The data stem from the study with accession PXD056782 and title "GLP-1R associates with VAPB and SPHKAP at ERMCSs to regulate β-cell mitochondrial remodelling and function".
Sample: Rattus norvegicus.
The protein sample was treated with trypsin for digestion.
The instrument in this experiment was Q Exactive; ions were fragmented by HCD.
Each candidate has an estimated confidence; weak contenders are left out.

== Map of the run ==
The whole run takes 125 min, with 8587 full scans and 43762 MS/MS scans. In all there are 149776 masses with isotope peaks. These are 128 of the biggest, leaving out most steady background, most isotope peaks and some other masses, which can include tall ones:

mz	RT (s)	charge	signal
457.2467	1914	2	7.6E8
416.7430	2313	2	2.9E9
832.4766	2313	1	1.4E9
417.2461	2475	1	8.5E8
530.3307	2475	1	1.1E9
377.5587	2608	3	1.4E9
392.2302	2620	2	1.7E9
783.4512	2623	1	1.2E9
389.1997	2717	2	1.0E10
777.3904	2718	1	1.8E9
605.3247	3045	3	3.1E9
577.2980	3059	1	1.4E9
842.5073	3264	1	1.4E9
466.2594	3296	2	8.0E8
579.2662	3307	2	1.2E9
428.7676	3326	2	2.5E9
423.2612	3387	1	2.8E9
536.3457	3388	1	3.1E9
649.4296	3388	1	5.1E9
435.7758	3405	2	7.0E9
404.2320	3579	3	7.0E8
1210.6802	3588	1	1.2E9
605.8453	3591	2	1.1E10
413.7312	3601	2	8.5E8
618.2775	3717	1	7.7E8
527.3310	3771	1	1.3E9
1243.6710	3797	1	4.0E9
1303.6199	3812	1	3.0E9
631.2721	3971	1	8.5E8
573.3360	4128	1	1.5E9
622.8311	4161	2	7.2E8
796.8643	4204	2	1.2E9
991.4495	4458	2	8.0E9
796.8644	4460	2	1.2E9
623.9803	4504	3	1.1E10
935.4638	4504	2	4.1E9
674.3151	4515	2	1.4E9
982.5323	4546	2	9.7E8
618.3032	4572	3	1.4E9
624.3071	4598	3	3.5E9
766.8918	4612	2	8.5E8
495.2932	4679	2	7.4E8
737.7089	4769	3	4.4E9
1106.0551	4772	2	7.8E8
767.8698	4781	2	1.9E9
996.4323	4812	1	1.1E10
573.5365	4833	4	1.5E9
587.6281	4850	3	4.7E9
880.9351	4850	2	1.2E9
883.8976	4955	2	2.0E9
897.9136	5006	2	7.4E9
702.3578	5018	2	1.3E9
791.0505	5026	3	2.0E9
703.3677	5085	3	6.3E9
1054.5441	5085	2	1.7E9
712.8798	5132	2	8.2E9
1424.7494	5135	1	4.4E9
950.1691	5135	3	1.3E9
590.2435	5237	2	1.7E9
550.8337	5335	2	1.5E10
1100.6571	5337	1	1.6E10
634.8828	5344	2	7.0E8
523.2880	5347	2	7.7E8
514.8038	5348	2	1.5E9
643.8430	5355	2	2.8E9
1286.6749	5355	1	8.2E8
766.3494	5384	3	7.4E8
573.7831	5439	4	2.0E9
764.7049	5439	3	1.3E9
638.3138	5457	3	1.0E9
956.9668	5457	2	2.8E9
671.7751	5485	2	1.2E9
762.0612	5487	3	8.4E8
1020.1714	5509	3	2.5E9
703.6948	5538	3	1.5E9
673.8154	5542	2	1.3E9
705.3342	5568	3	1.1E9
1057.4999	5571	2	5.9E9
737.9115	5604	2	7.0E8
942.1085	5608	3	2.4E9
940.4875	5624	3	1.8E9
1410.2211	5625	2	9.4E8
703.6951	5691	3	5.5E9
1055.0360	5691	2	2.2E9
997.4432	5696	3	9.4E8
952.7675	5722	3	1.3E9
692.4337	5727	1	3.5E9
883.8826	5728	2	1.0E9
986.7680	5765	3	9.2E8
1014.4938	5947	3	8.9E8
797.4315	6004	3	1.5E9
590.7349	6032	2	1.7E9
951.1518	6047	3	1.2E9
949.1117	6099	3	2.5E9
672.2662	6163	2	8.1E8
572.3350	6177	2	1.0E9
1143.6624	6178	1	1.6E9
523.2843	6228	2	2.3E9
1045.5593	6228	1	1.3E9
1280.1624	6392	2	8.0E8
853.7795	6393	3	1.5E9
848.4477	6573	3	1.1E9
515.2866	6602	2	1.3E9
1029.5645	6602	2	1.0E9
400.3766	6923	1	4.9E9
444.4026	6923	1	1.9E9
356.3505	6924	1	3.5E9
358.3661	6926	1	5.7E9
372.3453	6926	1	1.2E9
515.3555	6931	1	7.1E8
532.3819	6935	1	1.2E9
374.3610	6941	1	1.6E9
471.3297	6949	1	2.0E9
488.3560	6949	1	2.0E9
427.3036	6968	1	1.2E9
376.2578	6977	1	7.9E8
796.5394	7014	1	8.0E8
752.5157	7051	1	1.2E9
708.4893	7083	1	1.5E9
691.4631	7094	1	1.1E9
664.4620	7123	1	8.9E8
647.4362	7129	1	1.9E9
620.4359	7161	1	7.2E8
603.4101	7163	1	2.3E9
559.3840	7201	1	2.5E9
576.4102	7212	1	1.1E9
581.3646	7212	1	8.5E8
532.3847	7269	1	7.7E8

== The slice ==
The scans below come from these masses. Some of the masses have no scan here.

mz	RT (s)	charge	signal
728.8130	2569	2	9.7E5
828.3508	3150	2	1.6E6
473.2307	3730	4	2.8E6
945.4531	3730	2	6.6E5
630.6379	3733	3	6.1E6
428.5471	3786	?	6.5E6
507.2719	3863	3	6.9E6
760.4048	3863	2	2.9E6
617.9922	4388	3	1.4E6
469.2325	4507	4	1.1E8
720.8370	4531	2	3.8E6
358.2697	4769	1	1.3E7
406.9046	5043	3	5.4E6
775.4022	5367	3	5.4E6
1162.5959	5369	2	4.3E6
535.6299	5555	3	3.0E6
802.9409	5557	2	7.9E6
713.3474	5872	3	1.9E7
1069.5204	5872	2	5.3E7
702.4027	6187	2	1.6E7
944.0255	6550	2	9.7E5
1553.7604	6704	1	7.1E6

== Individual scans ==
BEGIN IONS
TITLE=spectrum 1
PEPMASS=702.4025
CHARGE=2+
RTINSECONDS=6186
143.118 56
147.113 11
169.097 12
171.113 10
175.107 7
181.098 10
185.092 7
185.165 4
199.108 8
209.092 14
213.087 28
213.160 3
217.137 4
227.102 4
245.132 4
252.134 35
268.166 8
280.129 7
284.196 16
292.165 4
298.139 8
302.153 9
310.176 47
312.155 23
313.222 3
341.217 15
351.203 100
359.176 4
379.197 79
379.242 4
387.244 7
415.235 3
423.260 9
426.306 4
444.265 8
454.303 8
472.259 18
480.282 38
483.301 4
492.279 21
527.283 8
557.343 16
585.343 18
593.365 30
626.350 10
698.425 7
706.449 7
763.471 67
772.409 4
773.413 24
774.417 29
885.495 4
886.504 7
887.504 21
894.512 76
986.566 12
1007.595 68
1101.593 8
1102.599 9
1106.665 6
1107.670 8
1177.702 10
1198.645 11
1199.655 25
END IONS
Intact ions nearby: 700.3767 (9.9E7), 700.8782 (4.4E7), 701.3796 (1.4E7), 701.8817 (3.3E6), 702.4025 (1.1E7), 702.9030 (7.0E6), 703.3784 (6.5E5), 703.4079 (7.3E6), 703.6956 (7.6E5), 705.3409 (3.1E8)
Explained peaks:
143.118,internal-AV-CO
147.113,y1+
169.097,internal-PA
171.113,internal-AV
185.165,internal-VL-CO
199.108,a2+
209.092,b2-H2O+
213.160,internal-VL
217.137,internal-LM-CO
227.102,b2+
245.132,internal-LM
268.166,internal-PAV
280.129,b3-H2O+
284.196,internal-AVL
292.165,y2-H2O+
298.139,b3+
302.153,internal-LMG
310.176,y2+
341.217,internal-GILG
379.197,b4-H2O+
415.235,internal-AVLM
423.260,y3+
480.282,y4+
492.279,b5-H2O+
593.365,y5+
706.449,y6+
763.471,y7+
894.512,y8+
1007.595,y9+
1106.665,y10+
1107.670,y10+ M+1
1177.702,y11+
Rank 1: EPAVLMGILGIYK (very strong)

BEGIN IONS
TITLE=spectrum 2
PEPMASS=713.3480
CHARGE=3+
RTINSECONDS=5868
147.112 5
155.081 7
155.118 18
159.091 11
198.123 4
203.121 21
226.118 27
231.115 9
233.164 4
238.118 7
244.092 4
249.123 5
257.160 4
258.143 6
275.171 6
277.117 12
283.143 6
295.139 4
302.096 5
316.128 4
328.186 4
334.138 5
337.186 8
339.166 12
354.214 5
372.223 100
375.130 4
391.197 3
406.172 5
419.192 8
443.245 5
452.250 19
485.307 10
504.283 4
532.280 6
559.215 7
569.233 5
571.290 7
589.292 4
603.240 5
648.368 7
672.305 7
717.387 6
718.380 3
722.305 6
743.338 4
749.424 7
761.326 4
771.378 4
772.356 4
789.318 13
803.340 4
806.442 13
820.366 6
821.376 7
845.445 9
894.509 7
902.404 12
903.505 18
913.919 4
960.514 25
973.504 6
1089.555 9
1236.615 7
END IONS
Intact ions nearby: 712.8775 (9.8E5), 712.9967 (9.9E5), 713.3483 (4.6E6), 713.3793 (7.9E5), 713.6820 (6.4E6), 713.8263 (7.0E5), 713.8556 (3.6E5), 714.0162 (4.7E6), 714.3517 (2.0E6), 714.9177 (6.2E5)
Explained peaks:
147.112,y1+
155.081,internal-GP
159.091,imm. W
198.123,internal-PQ-CO
203.121,a2+
226.118,internal-PQ
231.115,b2+
244.092,internal-AGD
249.123,internal-FE-CO
257.160,y2-H2O+
258.143,y2-NH3+
275.171,y2+
277.117,internal-FE
302.096,internal-GDE
316.128,internal-EW
334.138,internal-FEG
354.214,y3-H2O+
372.223,y3+
375.130,internal-MAGD
419.192,internal-PGTY
443.245,y8-H2O++
452.250,y8++
485.307,y4+
603.240,b6+
648.368,y5+
749.424,y6+
761.326,a7+
789.318,b7+
806.442,y7+
902.404,b8+
960.514,y9+
1089.555,y10+
1236.615,y11+
Rank 1: VMAGDEWLFEGPGTYIPQK (very strong)

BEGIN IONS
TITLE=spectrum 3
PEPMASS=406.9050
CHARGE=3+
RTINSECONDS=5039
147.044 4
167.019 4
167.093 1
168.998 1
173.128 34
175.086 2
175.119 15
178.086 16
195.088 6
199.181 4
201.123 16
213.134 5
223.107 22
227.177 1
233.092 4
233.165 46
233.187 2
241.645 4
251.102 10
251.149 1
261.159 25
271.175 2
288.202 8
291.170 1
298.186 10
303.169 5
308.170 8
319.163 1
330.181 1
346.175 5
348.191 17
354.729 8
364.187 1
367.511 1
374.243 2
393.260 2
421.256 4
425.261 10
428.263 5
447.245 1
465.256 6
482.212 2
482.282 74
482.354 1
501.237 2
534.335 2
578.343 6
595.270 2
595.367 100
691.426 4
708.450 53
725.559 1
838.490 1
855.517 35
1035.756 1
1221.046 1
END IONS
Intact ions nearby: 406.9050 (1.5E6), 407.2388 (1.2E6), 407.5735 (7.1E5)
Explained peaks:
167.093,internal-GH-CO
173.128,internal-SL-CO
175.119,y1+
195.088,internal-GH
199.181,internal-IL-CO
201.123,internal-SL
213.134,y3++
223.107,a2+
227.177,internal-IL
233.092,b2-H2O+
233.165,internal-LF-CO
241.645,y4++
251.102,b2+
251.149,internal-HL
261.159,internal-LF
271.175,y2-NH3+
288.202,y2+
298.186,y5++
308.170,internal-LGH
330.181,internal-SLF-H2O
346.175,b3-H2O+
348.191,internal-SLF
354.729,y6++
364.187,b3+
374.243,internal-LFI
421.256,internal-ILGH
425.261,y3+
428.263,y7++
465.256,y4-NH3+
482.282,y4+
578.343,y5-NH3+
595.367,y5+
691.426,y6-NH3+
708.450,y6+
838.490,y7-NH3+
855.517,y7+
Rank 1: YSLFILGHLR (very strong)

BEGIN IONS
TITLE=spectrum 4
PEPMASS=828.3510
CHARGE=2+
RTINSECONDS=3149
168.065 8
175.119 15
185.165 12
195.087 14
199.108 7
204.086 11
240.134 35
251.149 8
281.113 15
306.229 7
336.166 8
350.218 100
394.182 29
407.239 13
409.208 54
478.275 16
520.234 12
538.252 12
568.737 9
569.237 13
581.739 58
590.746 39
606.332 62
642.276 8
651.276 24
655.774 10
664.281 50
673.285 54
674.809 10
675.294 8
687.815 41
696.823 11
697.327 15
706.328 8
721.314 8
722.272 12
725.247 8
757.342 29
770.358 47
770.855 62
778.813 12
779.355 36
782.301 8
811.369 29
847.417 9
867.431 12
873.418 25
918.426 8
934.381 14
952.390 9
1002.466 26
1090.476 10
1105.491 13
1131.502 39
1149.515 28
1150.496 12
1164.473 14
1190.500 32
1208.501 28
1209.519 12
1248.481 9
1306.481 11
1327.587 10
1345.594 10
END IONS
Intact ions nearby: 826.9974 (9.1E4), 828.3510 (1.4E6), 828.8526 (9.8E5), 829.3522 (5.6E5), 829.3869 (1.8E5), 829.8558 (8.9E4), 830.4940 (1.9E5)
Explained peaks:
185.165,a2+
281.113,y2+
350.218,b3+
394.182,internal-HGAQ
407.239,b4+
409.208,y3+
478.275,b5+
520.234,y4-H2O+
538.252,y4+
606.332,b6+
673.285,y12-H3PO4++
696.823,b13-H3PO4++
697.327,b13-H3PO4++ M+1
722.272,y12++
778.813,y13++
779.355,precursor-H3PO4++
952.390,y8-H3PO4+
1149.515,b11-H3PO4+
1208.501,y11-H3PO4+
1306.481,y11+
Rank 1: VLHGAQTS(ph)DEEKDF (moderate); VLHGAQT(ph)SDEEKDF (very weak)

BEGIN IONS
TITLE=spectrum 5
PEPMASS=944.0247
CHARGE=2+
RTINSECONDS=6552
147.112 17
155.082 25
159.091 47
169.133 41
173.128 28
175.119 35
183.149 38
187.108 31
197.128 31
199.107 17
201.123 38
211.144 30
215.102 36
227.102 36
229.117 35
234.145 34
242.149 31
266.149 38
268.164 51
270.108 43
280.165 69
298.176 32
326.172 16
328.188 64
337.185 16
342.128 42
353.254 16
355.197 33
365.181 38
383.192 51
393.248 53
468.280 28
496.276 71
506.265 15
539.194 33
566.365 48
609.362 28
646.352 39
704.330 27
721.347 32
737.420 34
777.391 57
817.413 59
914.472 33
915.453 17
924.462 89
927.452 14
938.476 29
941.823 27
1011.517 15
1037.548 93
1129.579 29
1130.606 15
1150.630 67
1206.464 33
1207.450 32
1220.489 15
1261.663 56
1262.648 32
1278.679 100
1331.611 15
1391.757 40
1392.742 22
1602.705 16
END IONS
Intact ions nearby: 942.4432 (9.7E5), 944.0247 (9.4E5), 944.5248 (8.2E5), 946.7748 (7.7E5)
Explained peaks:
147.112,y1+
201.123,a2+
229.117,b2+
234.145,y2+
268.164,internal-GPL
270.108,internal-DGP
355.197,a4+
365.181,b4-H2O+
383.192,b4+
468.280,a5+
496.276,b5+
609.362,b6+
646.352,y6+
737.420,b7+
777.391,y7+
924.462,y8+
1037.548,y9+
1150.630,y10+
1261.663,y11-NH3+
1278.679,y11+
1391.757,y12+
Rank 1: IDGPLLQILFMNNAISK (very strong)

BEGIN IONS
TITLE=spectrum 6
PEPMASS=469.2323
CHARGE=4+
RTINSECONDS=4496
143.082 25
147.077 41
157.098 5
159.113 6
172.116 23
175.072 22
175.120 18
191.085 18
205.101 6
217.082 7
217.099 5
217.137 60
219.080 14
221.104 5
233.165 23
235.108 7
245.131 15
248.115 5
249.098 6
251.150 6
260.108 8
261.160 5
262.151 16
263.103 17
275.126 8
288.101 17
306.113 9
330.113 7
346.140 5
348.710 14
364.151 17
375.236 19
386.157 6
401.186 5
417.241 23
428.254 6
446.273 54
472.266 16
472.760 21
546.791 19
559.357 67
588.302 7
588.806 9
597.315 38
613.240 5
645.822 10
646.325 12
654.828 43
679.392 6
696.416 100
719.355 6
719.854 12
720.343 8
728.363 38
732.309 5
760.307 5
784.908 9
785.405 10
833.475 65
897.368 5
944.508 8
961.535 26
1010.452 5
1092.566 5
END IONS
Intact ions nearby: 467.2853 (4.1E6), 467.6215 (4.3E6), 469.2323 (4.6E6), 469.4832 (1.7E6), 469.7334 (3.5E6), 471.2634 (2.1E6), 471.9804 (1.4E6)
Explained peaks:
147.077,a2+
175.072,b2+
175.120,y1+
191.085,internal-SM-CO
217.082,internal-DT
217.137,internal-ML-CO
219.080,internal-SM
233.165,internal-LF-CO
235.108,internal-FD-CO
245.131,internal-ML
251.150,internal-HL
260.108,internal-MQ
261.160,internal-LF
262.151,y2+
263.103,internal-FD
275.126,internal-HH
288.101,b3-H2O+
306.113,b3+
346.140,internal-FDT-H2O
348.710,y6++
364.151,internal-FDT
375.236,y3+
401.186,b4-H2O+
417.241,y7++
446.273,y4+
472.266,y8-H2O++
472.760,y8-NH3++
546.791,y9++
559.357,y5+
588.806,y10-NH3++
597.315,y10++
645.822,y11-H2O++
646.325,y11-H2O++ M+1
654.828,y11++
679.392,y6-NH3+
696.416,y6+
719.355,y12-H2O++
719.854,y12-NH3++
728.363,y12++
784.908,y13++
785.405,y13++ M+1
833.475,y7+
944.508,y8-NH3+
961.535,y8+
1092.566,y9+
Rank 1: SSMLFDTMQHHLALSR (very strong)

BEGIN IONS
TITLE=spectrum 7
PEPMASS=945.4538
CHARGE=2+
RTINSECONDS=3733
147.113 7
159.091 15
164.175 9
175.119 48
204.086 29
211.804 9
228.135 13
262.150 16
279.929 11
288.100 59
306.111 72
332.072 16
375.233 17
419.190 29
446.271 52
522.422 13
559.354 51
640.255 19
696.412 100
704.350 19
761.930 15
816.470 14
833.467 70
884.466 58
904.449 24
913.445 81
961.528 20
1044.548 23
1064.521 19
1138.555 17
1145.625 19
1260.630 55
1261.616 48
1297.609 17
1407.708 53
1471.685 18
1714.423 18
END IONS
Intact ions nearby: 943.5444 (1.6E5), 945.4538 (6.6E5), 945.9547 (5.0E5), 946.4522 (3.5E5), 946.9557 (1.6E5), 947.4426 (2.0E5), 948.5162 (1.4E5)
Compared with scan 6, this peptide measures about 15.99 Da heavier. Shared peaks include scan 6's y1+, y2+, y3+, y4+, y5+, y6+, y7+ and y8+.
Explained peaks:
175.119,y1+
262.150,y2+
288.100,b3-H2O+
306.111,b3+
375.233,y3+
419.190,b4+
446.271,y4+
559.354,y5+
696.412,y6+
833.467,y7+
913.445,precursor-CH4SO++
961.528,y8+
1407.708,y12-CH4SO+
Rank 1: SSMLFDTM(ox)QHHLALSR (very strong)

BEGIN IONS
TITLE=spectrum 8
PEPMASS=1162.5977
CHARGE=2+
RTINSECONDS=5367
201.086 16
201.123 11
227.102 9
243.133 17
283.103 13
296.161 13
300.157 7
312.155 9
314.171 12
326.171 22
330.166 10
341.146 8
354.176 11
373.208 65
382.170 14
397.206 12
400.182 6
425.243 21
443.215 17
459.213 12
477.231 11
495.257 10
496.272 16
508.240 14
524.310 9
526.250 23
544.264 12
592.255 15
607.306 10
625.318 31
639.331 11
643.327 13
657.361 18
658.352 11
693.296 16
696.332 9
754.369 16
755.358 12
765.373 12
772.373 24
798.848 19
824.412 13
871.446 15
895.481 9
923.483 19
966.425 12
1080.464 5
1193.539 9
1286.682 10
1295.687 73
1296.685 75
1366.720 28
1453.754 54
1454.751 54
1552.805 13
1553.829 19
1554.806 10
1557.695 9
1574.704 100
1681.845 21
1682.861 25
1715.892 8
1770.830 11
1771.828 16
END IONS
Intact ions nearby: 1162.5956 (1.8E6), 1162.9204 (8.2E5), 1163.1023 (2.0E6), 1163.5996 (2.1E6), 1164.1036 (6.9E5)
Explained peaks:
201.086,b2+
296.161,b3-H2O+
312.155,internal-ETV-H2O
314.171,b3+
326.171,internal-PVE
330.166,internal-ETV
373.208,y3+
397.206,internal-APVE
400.182,internal-VDQG
443.215,b4+
524.310,internal-PVEVV
526.250,b5-H2O+
544.264,b5+
625.318,b6-H2O+
639.331,y12-H2O++
643.327,b6+
657.361,y6+
754.369,b7-H2O+
755.358,y7-NH3+
772.373,b7+
871.446,b8+
1295.687,y12+
1296.685,y12+ M+1
1366.720,y13+
1453.754,b14+
1454.751,b14+ M+1
1552.805,b15+
1681.845,y16+
1682.861,y16+ M+1
Rank 1: EALETVEVSAPVEVVDQGVPEK (very strong)

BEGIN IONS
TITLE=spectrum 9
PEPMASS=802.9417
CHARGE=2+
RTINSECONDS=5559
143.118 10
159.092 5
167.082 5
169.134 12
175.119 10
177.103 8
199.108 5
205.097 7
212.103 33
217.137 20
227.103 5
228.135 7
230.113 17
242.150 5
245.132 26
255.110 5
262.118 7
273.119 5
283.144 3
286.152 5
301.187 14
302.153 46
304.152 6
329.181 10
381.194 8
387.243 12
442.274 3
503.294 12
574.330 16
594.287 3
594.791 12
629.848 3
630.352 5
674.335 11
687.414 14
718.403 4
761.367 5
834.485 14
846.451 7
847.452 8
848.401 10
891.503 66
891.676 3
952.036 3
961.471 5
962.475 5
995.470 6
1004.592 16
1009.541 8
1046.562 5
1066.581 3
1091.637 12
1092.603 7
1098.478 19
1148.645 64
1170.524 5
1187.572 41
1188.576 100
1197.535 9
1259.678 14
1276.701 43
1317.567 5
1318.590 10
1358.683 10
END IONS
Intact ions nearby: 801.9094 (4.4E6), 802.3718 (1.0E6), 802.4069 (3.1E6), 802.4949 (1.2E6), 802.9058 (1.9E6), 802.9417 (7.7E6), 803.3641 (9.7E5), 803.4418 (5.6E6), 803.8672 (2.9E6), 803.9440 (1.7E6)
Explained peaks:
175.119,y1+
177.103,internal-GF-CO
205.097,internal-GF
212.103,b3-H2O+
228.135,internal-VQ
230.113,b3+
242.150,internal-LQ
255.110,internal-QGS-H2O
273.119,internal-QGS
286.152,y2-NH3+
301.187,a4+
329.181,b4+
503.294,y4+
574.330,y5+
629.848,y12-H2O++
687.414,y6+
834.485,y7+
891.503,y8+
1004.592,y9+
1148.645,y11+
1259.678,y12-NH3+
1276.701,y12+
Rank 1: ASAVQGSIGFLASLQR (very strong)

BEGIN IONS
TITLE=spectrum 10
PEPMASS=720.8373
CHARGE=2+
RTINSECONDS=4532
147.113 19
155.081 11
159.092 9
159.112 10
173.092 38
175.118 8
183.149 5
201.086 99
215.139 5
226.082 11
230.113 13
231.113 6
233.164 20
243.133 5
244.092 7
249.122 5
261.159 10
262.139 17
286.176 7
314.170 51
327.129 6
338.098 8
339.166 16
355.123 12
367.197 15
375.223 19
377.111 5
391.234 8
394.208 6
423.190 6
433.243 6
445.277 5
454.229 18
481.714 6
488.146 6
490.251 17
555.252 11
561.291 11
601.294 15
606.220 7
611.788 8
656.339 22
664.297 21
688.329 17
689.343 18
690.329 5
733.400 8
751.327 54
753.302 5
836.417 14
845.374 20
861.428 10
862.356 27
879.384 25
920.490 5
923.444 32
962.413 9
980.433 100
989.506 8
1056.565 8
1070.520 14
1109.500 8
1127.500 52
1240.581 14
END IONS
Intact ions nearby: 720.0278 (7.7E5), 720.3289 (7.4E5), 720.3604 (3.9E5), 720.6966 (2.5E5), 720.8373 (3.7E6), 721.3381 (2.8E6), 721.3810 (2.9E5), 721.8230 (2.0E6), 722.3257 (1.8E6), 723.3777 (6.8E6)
Explained peaks:
147.113,y1+
173.092,a2+
201.086,b2+
215.139,internal-EL-CO
230.113,internal-TQ
231.113,internal-FT-H2O
233.164,internal-LF-CO
243.133,internal-EL
249.122,internal-FT
261.159,internal-LF
262.139,y2+
286.176,a3+
314.170,b3+
375.223,y3+
377.111,internal-SCAD
481.714,y9-H2O++
490.251,y4+
555.252,y10-H2O++
561.291,y5+
611.788,y11-H2O++
664.297,y6+
751.327,y7+
862.356,y8-NH3+
879.384,y8+
962.413,y9-H2O+
980.433,y9+
1109.500,y10-H2O+
1127.500,y10+
1240.581,y11+
Rank 1: AELFTQSCADLDK (very strong)

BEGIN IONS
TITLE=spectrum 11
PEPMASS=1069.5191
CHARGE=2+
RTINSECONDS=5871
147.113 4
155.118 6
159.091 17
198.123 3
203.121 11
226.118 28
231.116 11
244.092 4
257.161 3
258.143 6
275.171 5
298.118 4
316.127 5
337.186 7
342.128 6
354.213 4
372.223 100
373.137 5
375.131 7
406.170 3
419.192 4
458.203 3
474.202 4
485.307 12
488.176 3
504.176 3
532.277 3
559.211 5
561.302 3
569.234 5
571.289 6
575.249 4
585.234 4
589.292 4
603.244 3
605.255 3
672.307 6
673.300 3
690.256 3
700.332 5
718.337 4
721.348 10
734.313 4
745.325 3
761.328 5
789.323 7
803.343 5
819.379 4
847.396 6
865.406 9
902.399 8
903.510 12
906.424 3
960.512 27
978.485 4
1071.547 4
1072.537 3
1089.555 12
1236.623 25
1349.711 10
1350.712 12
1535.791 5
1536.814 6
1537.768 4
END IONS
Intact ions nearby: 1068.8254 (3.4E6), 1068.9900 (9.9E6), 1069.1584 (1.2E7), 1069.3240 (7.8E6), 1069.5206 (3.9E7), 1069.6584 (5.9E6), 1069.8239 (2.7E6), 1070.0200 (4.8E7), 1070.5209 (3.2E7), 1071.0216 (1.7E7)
The same neutral mass as scan 2, in a different charge state and at about the same time. Shared peaks include that scan's b8+, y1+, y2+, y3+, y4+, y9+, y10+ and y11+.
Explained peaks:
147.113,y1+
159.091,imm. W
198.123,internal-PQ-CO
203.121,a2+
226.118,internal-PQ
231.116,b2+
244.092,internal-AGD
257.161,y2-H2O+
258.143,y2-NH3+
275.171,y2+
298.118,internal-EW-H2O
316.127,internal-EW
354.213,y3-H2O+
372.223,y3+
373.137,internal-AGDE
375.131,internal-MAGD
419.192,internal-PGTY
474.202,b5+
485.307,y4+
488.176,internal-GDEW
532.277,internal-PGTYI
575.249,a6+
585.234,b6-H2O+
603.244,b6+
761.328,a7+
789.323,b7+
902.399,b8+
960.512,y9+
1071.547,y10-H2O+
1072.537,y10-NH3+
1089.555,y10+
1236.623,y11+
1349.711,y12+
1350.712,y12+ M+1
1535.791,y13+
Rank 1: VMAGDEWLFEGPGTYIPQK (very strong)

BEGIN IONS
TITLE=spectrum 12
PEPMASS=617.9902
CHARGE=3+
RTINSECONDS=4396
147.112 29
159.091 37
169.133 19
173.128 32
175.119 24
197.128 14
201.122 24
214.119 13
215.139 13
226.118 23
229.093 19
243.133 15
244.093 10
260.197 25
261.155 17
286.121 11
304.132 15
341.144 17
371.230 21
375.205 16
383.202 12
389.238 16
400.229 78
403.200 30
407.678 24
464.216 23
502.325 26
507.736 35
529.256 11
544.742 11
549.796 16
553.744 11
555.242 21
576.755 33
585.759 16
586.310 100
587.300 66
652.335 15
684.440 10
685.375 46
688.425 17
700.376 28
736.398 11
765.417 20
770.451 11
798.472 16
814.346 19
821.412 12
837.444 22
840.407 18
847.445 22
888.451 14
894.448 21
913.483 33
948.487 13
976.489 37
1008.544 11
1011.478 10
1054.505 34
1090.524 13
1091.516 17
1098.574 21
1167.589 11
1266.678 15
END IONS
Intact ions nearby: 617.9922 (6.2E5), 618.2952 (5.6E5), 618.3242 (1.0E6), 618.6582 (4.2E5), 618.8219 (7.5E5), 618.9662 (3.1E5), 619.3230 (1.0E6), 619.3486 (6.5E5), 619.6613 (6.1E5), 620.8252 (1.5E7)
Explained peaks:
159.091,imm. W
175.119,y1+
341.144,internal-PQD
371.230,b3+
383.202,y3-NH3+
400.229,y3+
555.242,internal-PQDVD
586.310,y4+
685.375,y5+
798.472,y6+
840.407,b7+
913.483,y7+
1054.505,b9+
1167.589,b10+
Rank 1: LKEEPQDVDLVWPQR (very strong)

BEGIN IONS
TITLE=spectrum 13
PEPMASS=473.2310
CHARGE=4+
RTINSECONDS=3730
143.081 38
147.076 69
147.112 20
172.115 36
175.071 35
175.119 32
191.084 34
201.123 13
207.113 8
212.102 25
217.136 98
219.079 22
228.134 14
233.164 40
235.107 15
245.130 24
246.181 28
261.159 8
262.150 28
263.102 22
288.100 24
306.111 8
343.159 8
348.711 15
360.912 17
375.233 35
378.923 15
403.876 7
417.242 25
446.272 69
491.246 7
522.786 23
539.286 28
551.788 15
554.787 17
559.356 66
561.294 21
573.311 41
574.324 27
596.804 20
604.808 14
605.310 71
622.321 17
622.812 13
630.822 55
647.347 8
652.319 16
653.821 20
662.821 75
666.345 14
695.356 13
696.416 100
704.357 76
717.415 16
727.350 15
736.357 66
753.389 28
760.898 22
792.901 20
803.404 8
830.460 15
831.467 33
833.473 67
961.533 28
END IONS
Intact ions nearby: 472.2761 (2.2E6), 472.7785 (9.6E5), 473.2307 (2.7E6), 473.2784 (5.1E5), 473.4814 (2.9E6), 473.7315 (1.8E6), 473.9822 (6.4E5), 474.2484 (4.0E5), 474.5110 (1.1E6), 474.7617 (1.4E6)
The same neutral mass as scan 7, in a different charge state and at about the same time. Recurring here: that scan's y1+, y2+, y3+, y4+, y5+, y6+, y7+ and y8+.
Explained peaks:
147.076,a2+
175.071,b2+
175.119,y1+
191.084,internal-SM-CO
201.123,internal-LS
217.136,internal-ML-CO
219.079,internal-SM
233.164,internal-LF-CO
235.107,internal-FD-CO
245.130,internal-ML
261.159,internal-LF
262.150,y2+
263.102,internal-FD
288.100,b3-H2O+
306.111,b3+
348.711,y6++
375.233,y3+
403.876,y10+++
417.242,y7++
446.272,y4+
491.246,y12+++
522.786,y9-CH4SO++
554.787,y9++
559.356,y5+
573.311,y10-CH4SO++
596.804,y10-NH3++
605.310,y10++
630.822,y11-CH4SO++
653.821,y11-H2O++
662.821,y11++
696.416,y6+
704.357,y12-CH4SO++
727.350,y12-H2O++
736.357,y12++
760.898,y13-CH4SO++
792.901,y13++
833.473,y7+
961.533,y8+
Rank 1: SSMLFDTM(ox)QHHLALSR (very strong)

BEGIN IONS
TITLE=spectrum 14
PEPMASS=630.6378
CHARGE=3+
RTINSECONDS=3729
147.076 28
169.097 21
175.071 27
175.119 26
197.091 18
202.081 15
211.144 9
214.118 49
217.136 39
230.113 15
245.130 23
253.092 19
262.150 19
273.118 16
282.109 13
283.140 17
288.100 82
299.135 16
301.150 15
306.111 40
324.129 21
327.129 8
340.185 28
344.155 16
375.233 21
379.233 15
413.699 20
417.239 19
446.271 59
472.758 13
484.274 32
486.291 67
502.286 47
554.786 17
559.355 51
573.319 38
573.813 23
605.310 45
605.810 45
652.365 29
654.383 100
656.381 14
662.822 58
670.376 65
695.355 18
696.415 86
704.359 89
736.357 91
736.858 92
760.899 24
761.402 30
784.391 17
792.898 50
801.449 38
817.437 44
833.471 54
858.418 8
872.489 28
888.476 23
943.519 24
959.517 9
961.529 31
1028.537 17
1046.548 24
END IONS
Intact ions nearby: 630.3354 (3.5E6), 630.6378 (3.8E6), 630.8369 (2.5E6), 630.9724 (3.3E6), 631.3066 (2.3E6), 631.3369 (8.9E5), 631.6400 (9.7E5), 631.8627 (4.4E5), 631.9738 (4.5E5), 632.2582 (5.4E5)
The same neutral mass as scan 7, in a different charge state and at about the same time. The peaks in common include that scan's y1+, y2+, y3+, y4+, y5+, y6+, y7+ and y8+.
Explained peaks:
147.076,a2+
175.071,b2+
175.119,y1+
217.136,internal-ML-CO
245.130,internal-ML
262.150,y2+
288.100,b3-H2O+
306.111,b3+
375.233,y3+
417.239,y7++
446.271,y4+
472.758,y8-NH3++
554.786,y9++
559.355,y5+
605.310,y10++
605.810,y10++ M+1
662.822,y11++
696.415,y6+
704.359,y12-CH4SO++
736.357,y12++
736.858,y12++ M+1
760.899,y13-CH4SO++
761.402,y13-CH4SO++ M+1
784.391,y13-NH3++
792.898,y13++
833.471,y7+
858.418,y14++
943.519,y8-H2O+
961.529,y8+
Rank 1: SSMLFDTM(ox)QHHLALSR (very strong)

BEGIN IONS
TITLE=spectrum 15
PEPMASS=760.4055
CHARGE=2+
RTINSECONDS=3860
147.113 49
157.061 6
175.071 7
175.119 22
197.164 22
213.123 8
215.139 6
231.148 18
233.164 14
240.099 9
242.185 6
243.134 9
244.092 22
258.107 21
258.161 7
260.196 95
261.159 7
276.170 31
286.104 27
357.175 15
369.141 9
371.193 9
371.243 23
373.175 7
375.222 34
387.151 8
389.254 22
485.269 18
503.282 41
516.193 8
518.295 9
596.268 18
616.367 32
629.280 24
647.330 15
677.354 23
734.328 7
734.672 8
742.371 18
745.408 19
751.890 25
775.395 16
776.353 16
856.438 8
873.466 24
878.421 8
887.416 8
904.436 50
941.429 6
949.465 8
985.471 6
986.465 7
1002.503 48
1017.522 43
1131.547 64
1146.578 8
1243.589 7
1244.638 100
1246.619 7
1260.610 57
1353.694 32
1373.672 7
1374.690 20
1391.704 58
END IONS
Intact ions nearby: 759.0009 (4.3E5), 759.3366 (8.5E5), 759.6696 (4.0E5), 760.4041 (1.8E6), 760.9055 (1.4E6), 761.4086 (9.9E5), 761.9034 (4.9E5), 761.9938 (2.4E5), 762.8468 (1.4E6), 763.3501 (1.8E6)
Explained peaks:
147.113,y1+
215.139,internal-LE-CO
233.164,internal-FL-CO
240.099,internal-EQ-H2O
242.185,y2-H2O+
243.134,internal-LE
244.092,internal-QD
258.107,internal-EQ
258.161,b2-H2O+
260.196,y2+
261.159,internal-FL
276.170,b2+
357.175,internal-IQD
369.141,internal-EEQ-H2O
371.193,internal-QEI
371.243,b3-H2O+
375.222,y3+
387.151,internal-EEQ
389.254,b3+
485.269,y4-H2O+
503.282,y4+
516.193,internal-EEQE
518.295,b4+
616.367,y5+
745.408,y6+
751.890,precursor-NH3++
775.395,b6+
856.438,y7-NH3+
873.466,y7+
887.416,b7-NH3+
904.436,b7+
1002.503,y8+
1017.522,b8+
1131.547,y9+
1243.589,b10-NH3+
1244.638,y10+
1260.610,b10+
1391.704,y11+
Rank 1: KFLEEQEIQDLK (very strong)

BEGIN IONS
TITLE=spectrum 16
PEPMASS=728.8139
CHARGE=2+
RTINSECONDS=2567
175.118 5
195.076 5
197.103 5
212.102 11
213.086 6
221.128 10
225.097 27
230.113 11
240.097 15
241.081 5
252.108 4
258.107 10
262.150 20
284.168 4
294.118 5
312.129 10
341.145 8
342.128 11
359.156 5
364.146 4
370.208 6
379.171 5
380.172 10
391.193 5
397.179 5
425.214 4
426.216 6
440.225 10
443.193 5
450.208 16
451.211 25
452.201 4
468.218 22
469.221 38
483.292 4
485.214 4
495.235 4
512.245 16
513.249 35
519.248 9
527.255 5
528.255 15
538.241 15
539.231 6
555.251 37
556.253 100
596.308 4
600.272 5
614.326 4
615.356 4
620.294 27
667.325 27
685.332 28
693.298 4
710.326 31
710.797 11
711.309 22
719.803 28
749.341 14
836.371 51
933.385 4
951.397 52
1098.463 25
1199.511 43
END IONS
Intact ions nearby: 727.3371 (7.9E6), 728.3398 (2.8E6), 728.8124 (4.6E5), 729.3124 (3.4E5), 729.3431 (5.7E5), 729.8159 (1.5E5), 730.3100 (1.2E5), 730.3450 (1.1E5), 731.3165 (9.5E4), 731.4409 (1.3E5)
Explained peaks:
175.118,y1+
230.113,a2+
240.097,b2-H2O+
241.081,b2-NH3+
258.107,b2+
262.150,y2+
341.145,b3-H2O+
342.128,b3-NH3+
359.156,b3+
364.146,internal-TFD
391.193,y3+
519.248,y4+
620.294,y5+
719.803,precursor-H2O++
749.341,y6+
836.371,y7+
933.385,y8-H2O+
951.397,y8+
1098.463,y9+
1199.511,y10+
Rank 1: QETFDSETQESR (very strong)

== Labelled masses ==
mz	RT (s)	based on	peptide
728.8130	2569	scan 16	QETFDSETQESR
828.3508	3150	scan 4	VLHGAQTS(ph)DEEKDF (site uncertain)
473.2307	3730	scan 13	SSMLFDTM(ox)QHHLALSR
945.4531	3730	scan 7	SSMLFDTM(ox)QHHLALSR
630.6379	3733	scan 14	SSMLFDTM(ox)QHHLALSR
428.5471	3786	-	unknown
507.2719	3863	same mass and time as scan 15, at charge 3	KFLEEQEIQDLK
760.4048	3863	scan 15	KFLEEQEIQDLK
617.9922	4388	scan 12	LKEEPQDVDLVWPQR
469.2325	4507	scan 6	SSMLFDTMQHHLALSR
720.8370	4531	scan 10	AELFTQSCADLDK
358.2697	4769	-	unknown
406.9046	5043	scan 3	YSLFILGHLR
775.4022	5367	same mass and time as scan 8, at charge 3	EALETVEVSAPVEVVDQGVPEK
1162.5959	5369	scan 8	EALETVEVSAPVEVVDQGVPEK
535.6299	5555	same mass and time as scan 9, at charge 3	ASAVQGSIGFLASLQR
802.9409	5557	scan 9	ASAVQGSIGFLASLQR
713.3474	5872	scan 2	VMAGDEWLFEGPGTYIPQK
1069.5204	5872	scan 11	VMAGDEWLFEGPGTYIPQK
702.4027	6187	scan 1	EPAVLMGILGIYK
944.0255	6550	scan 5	IDGPLLQILFMNNAISK
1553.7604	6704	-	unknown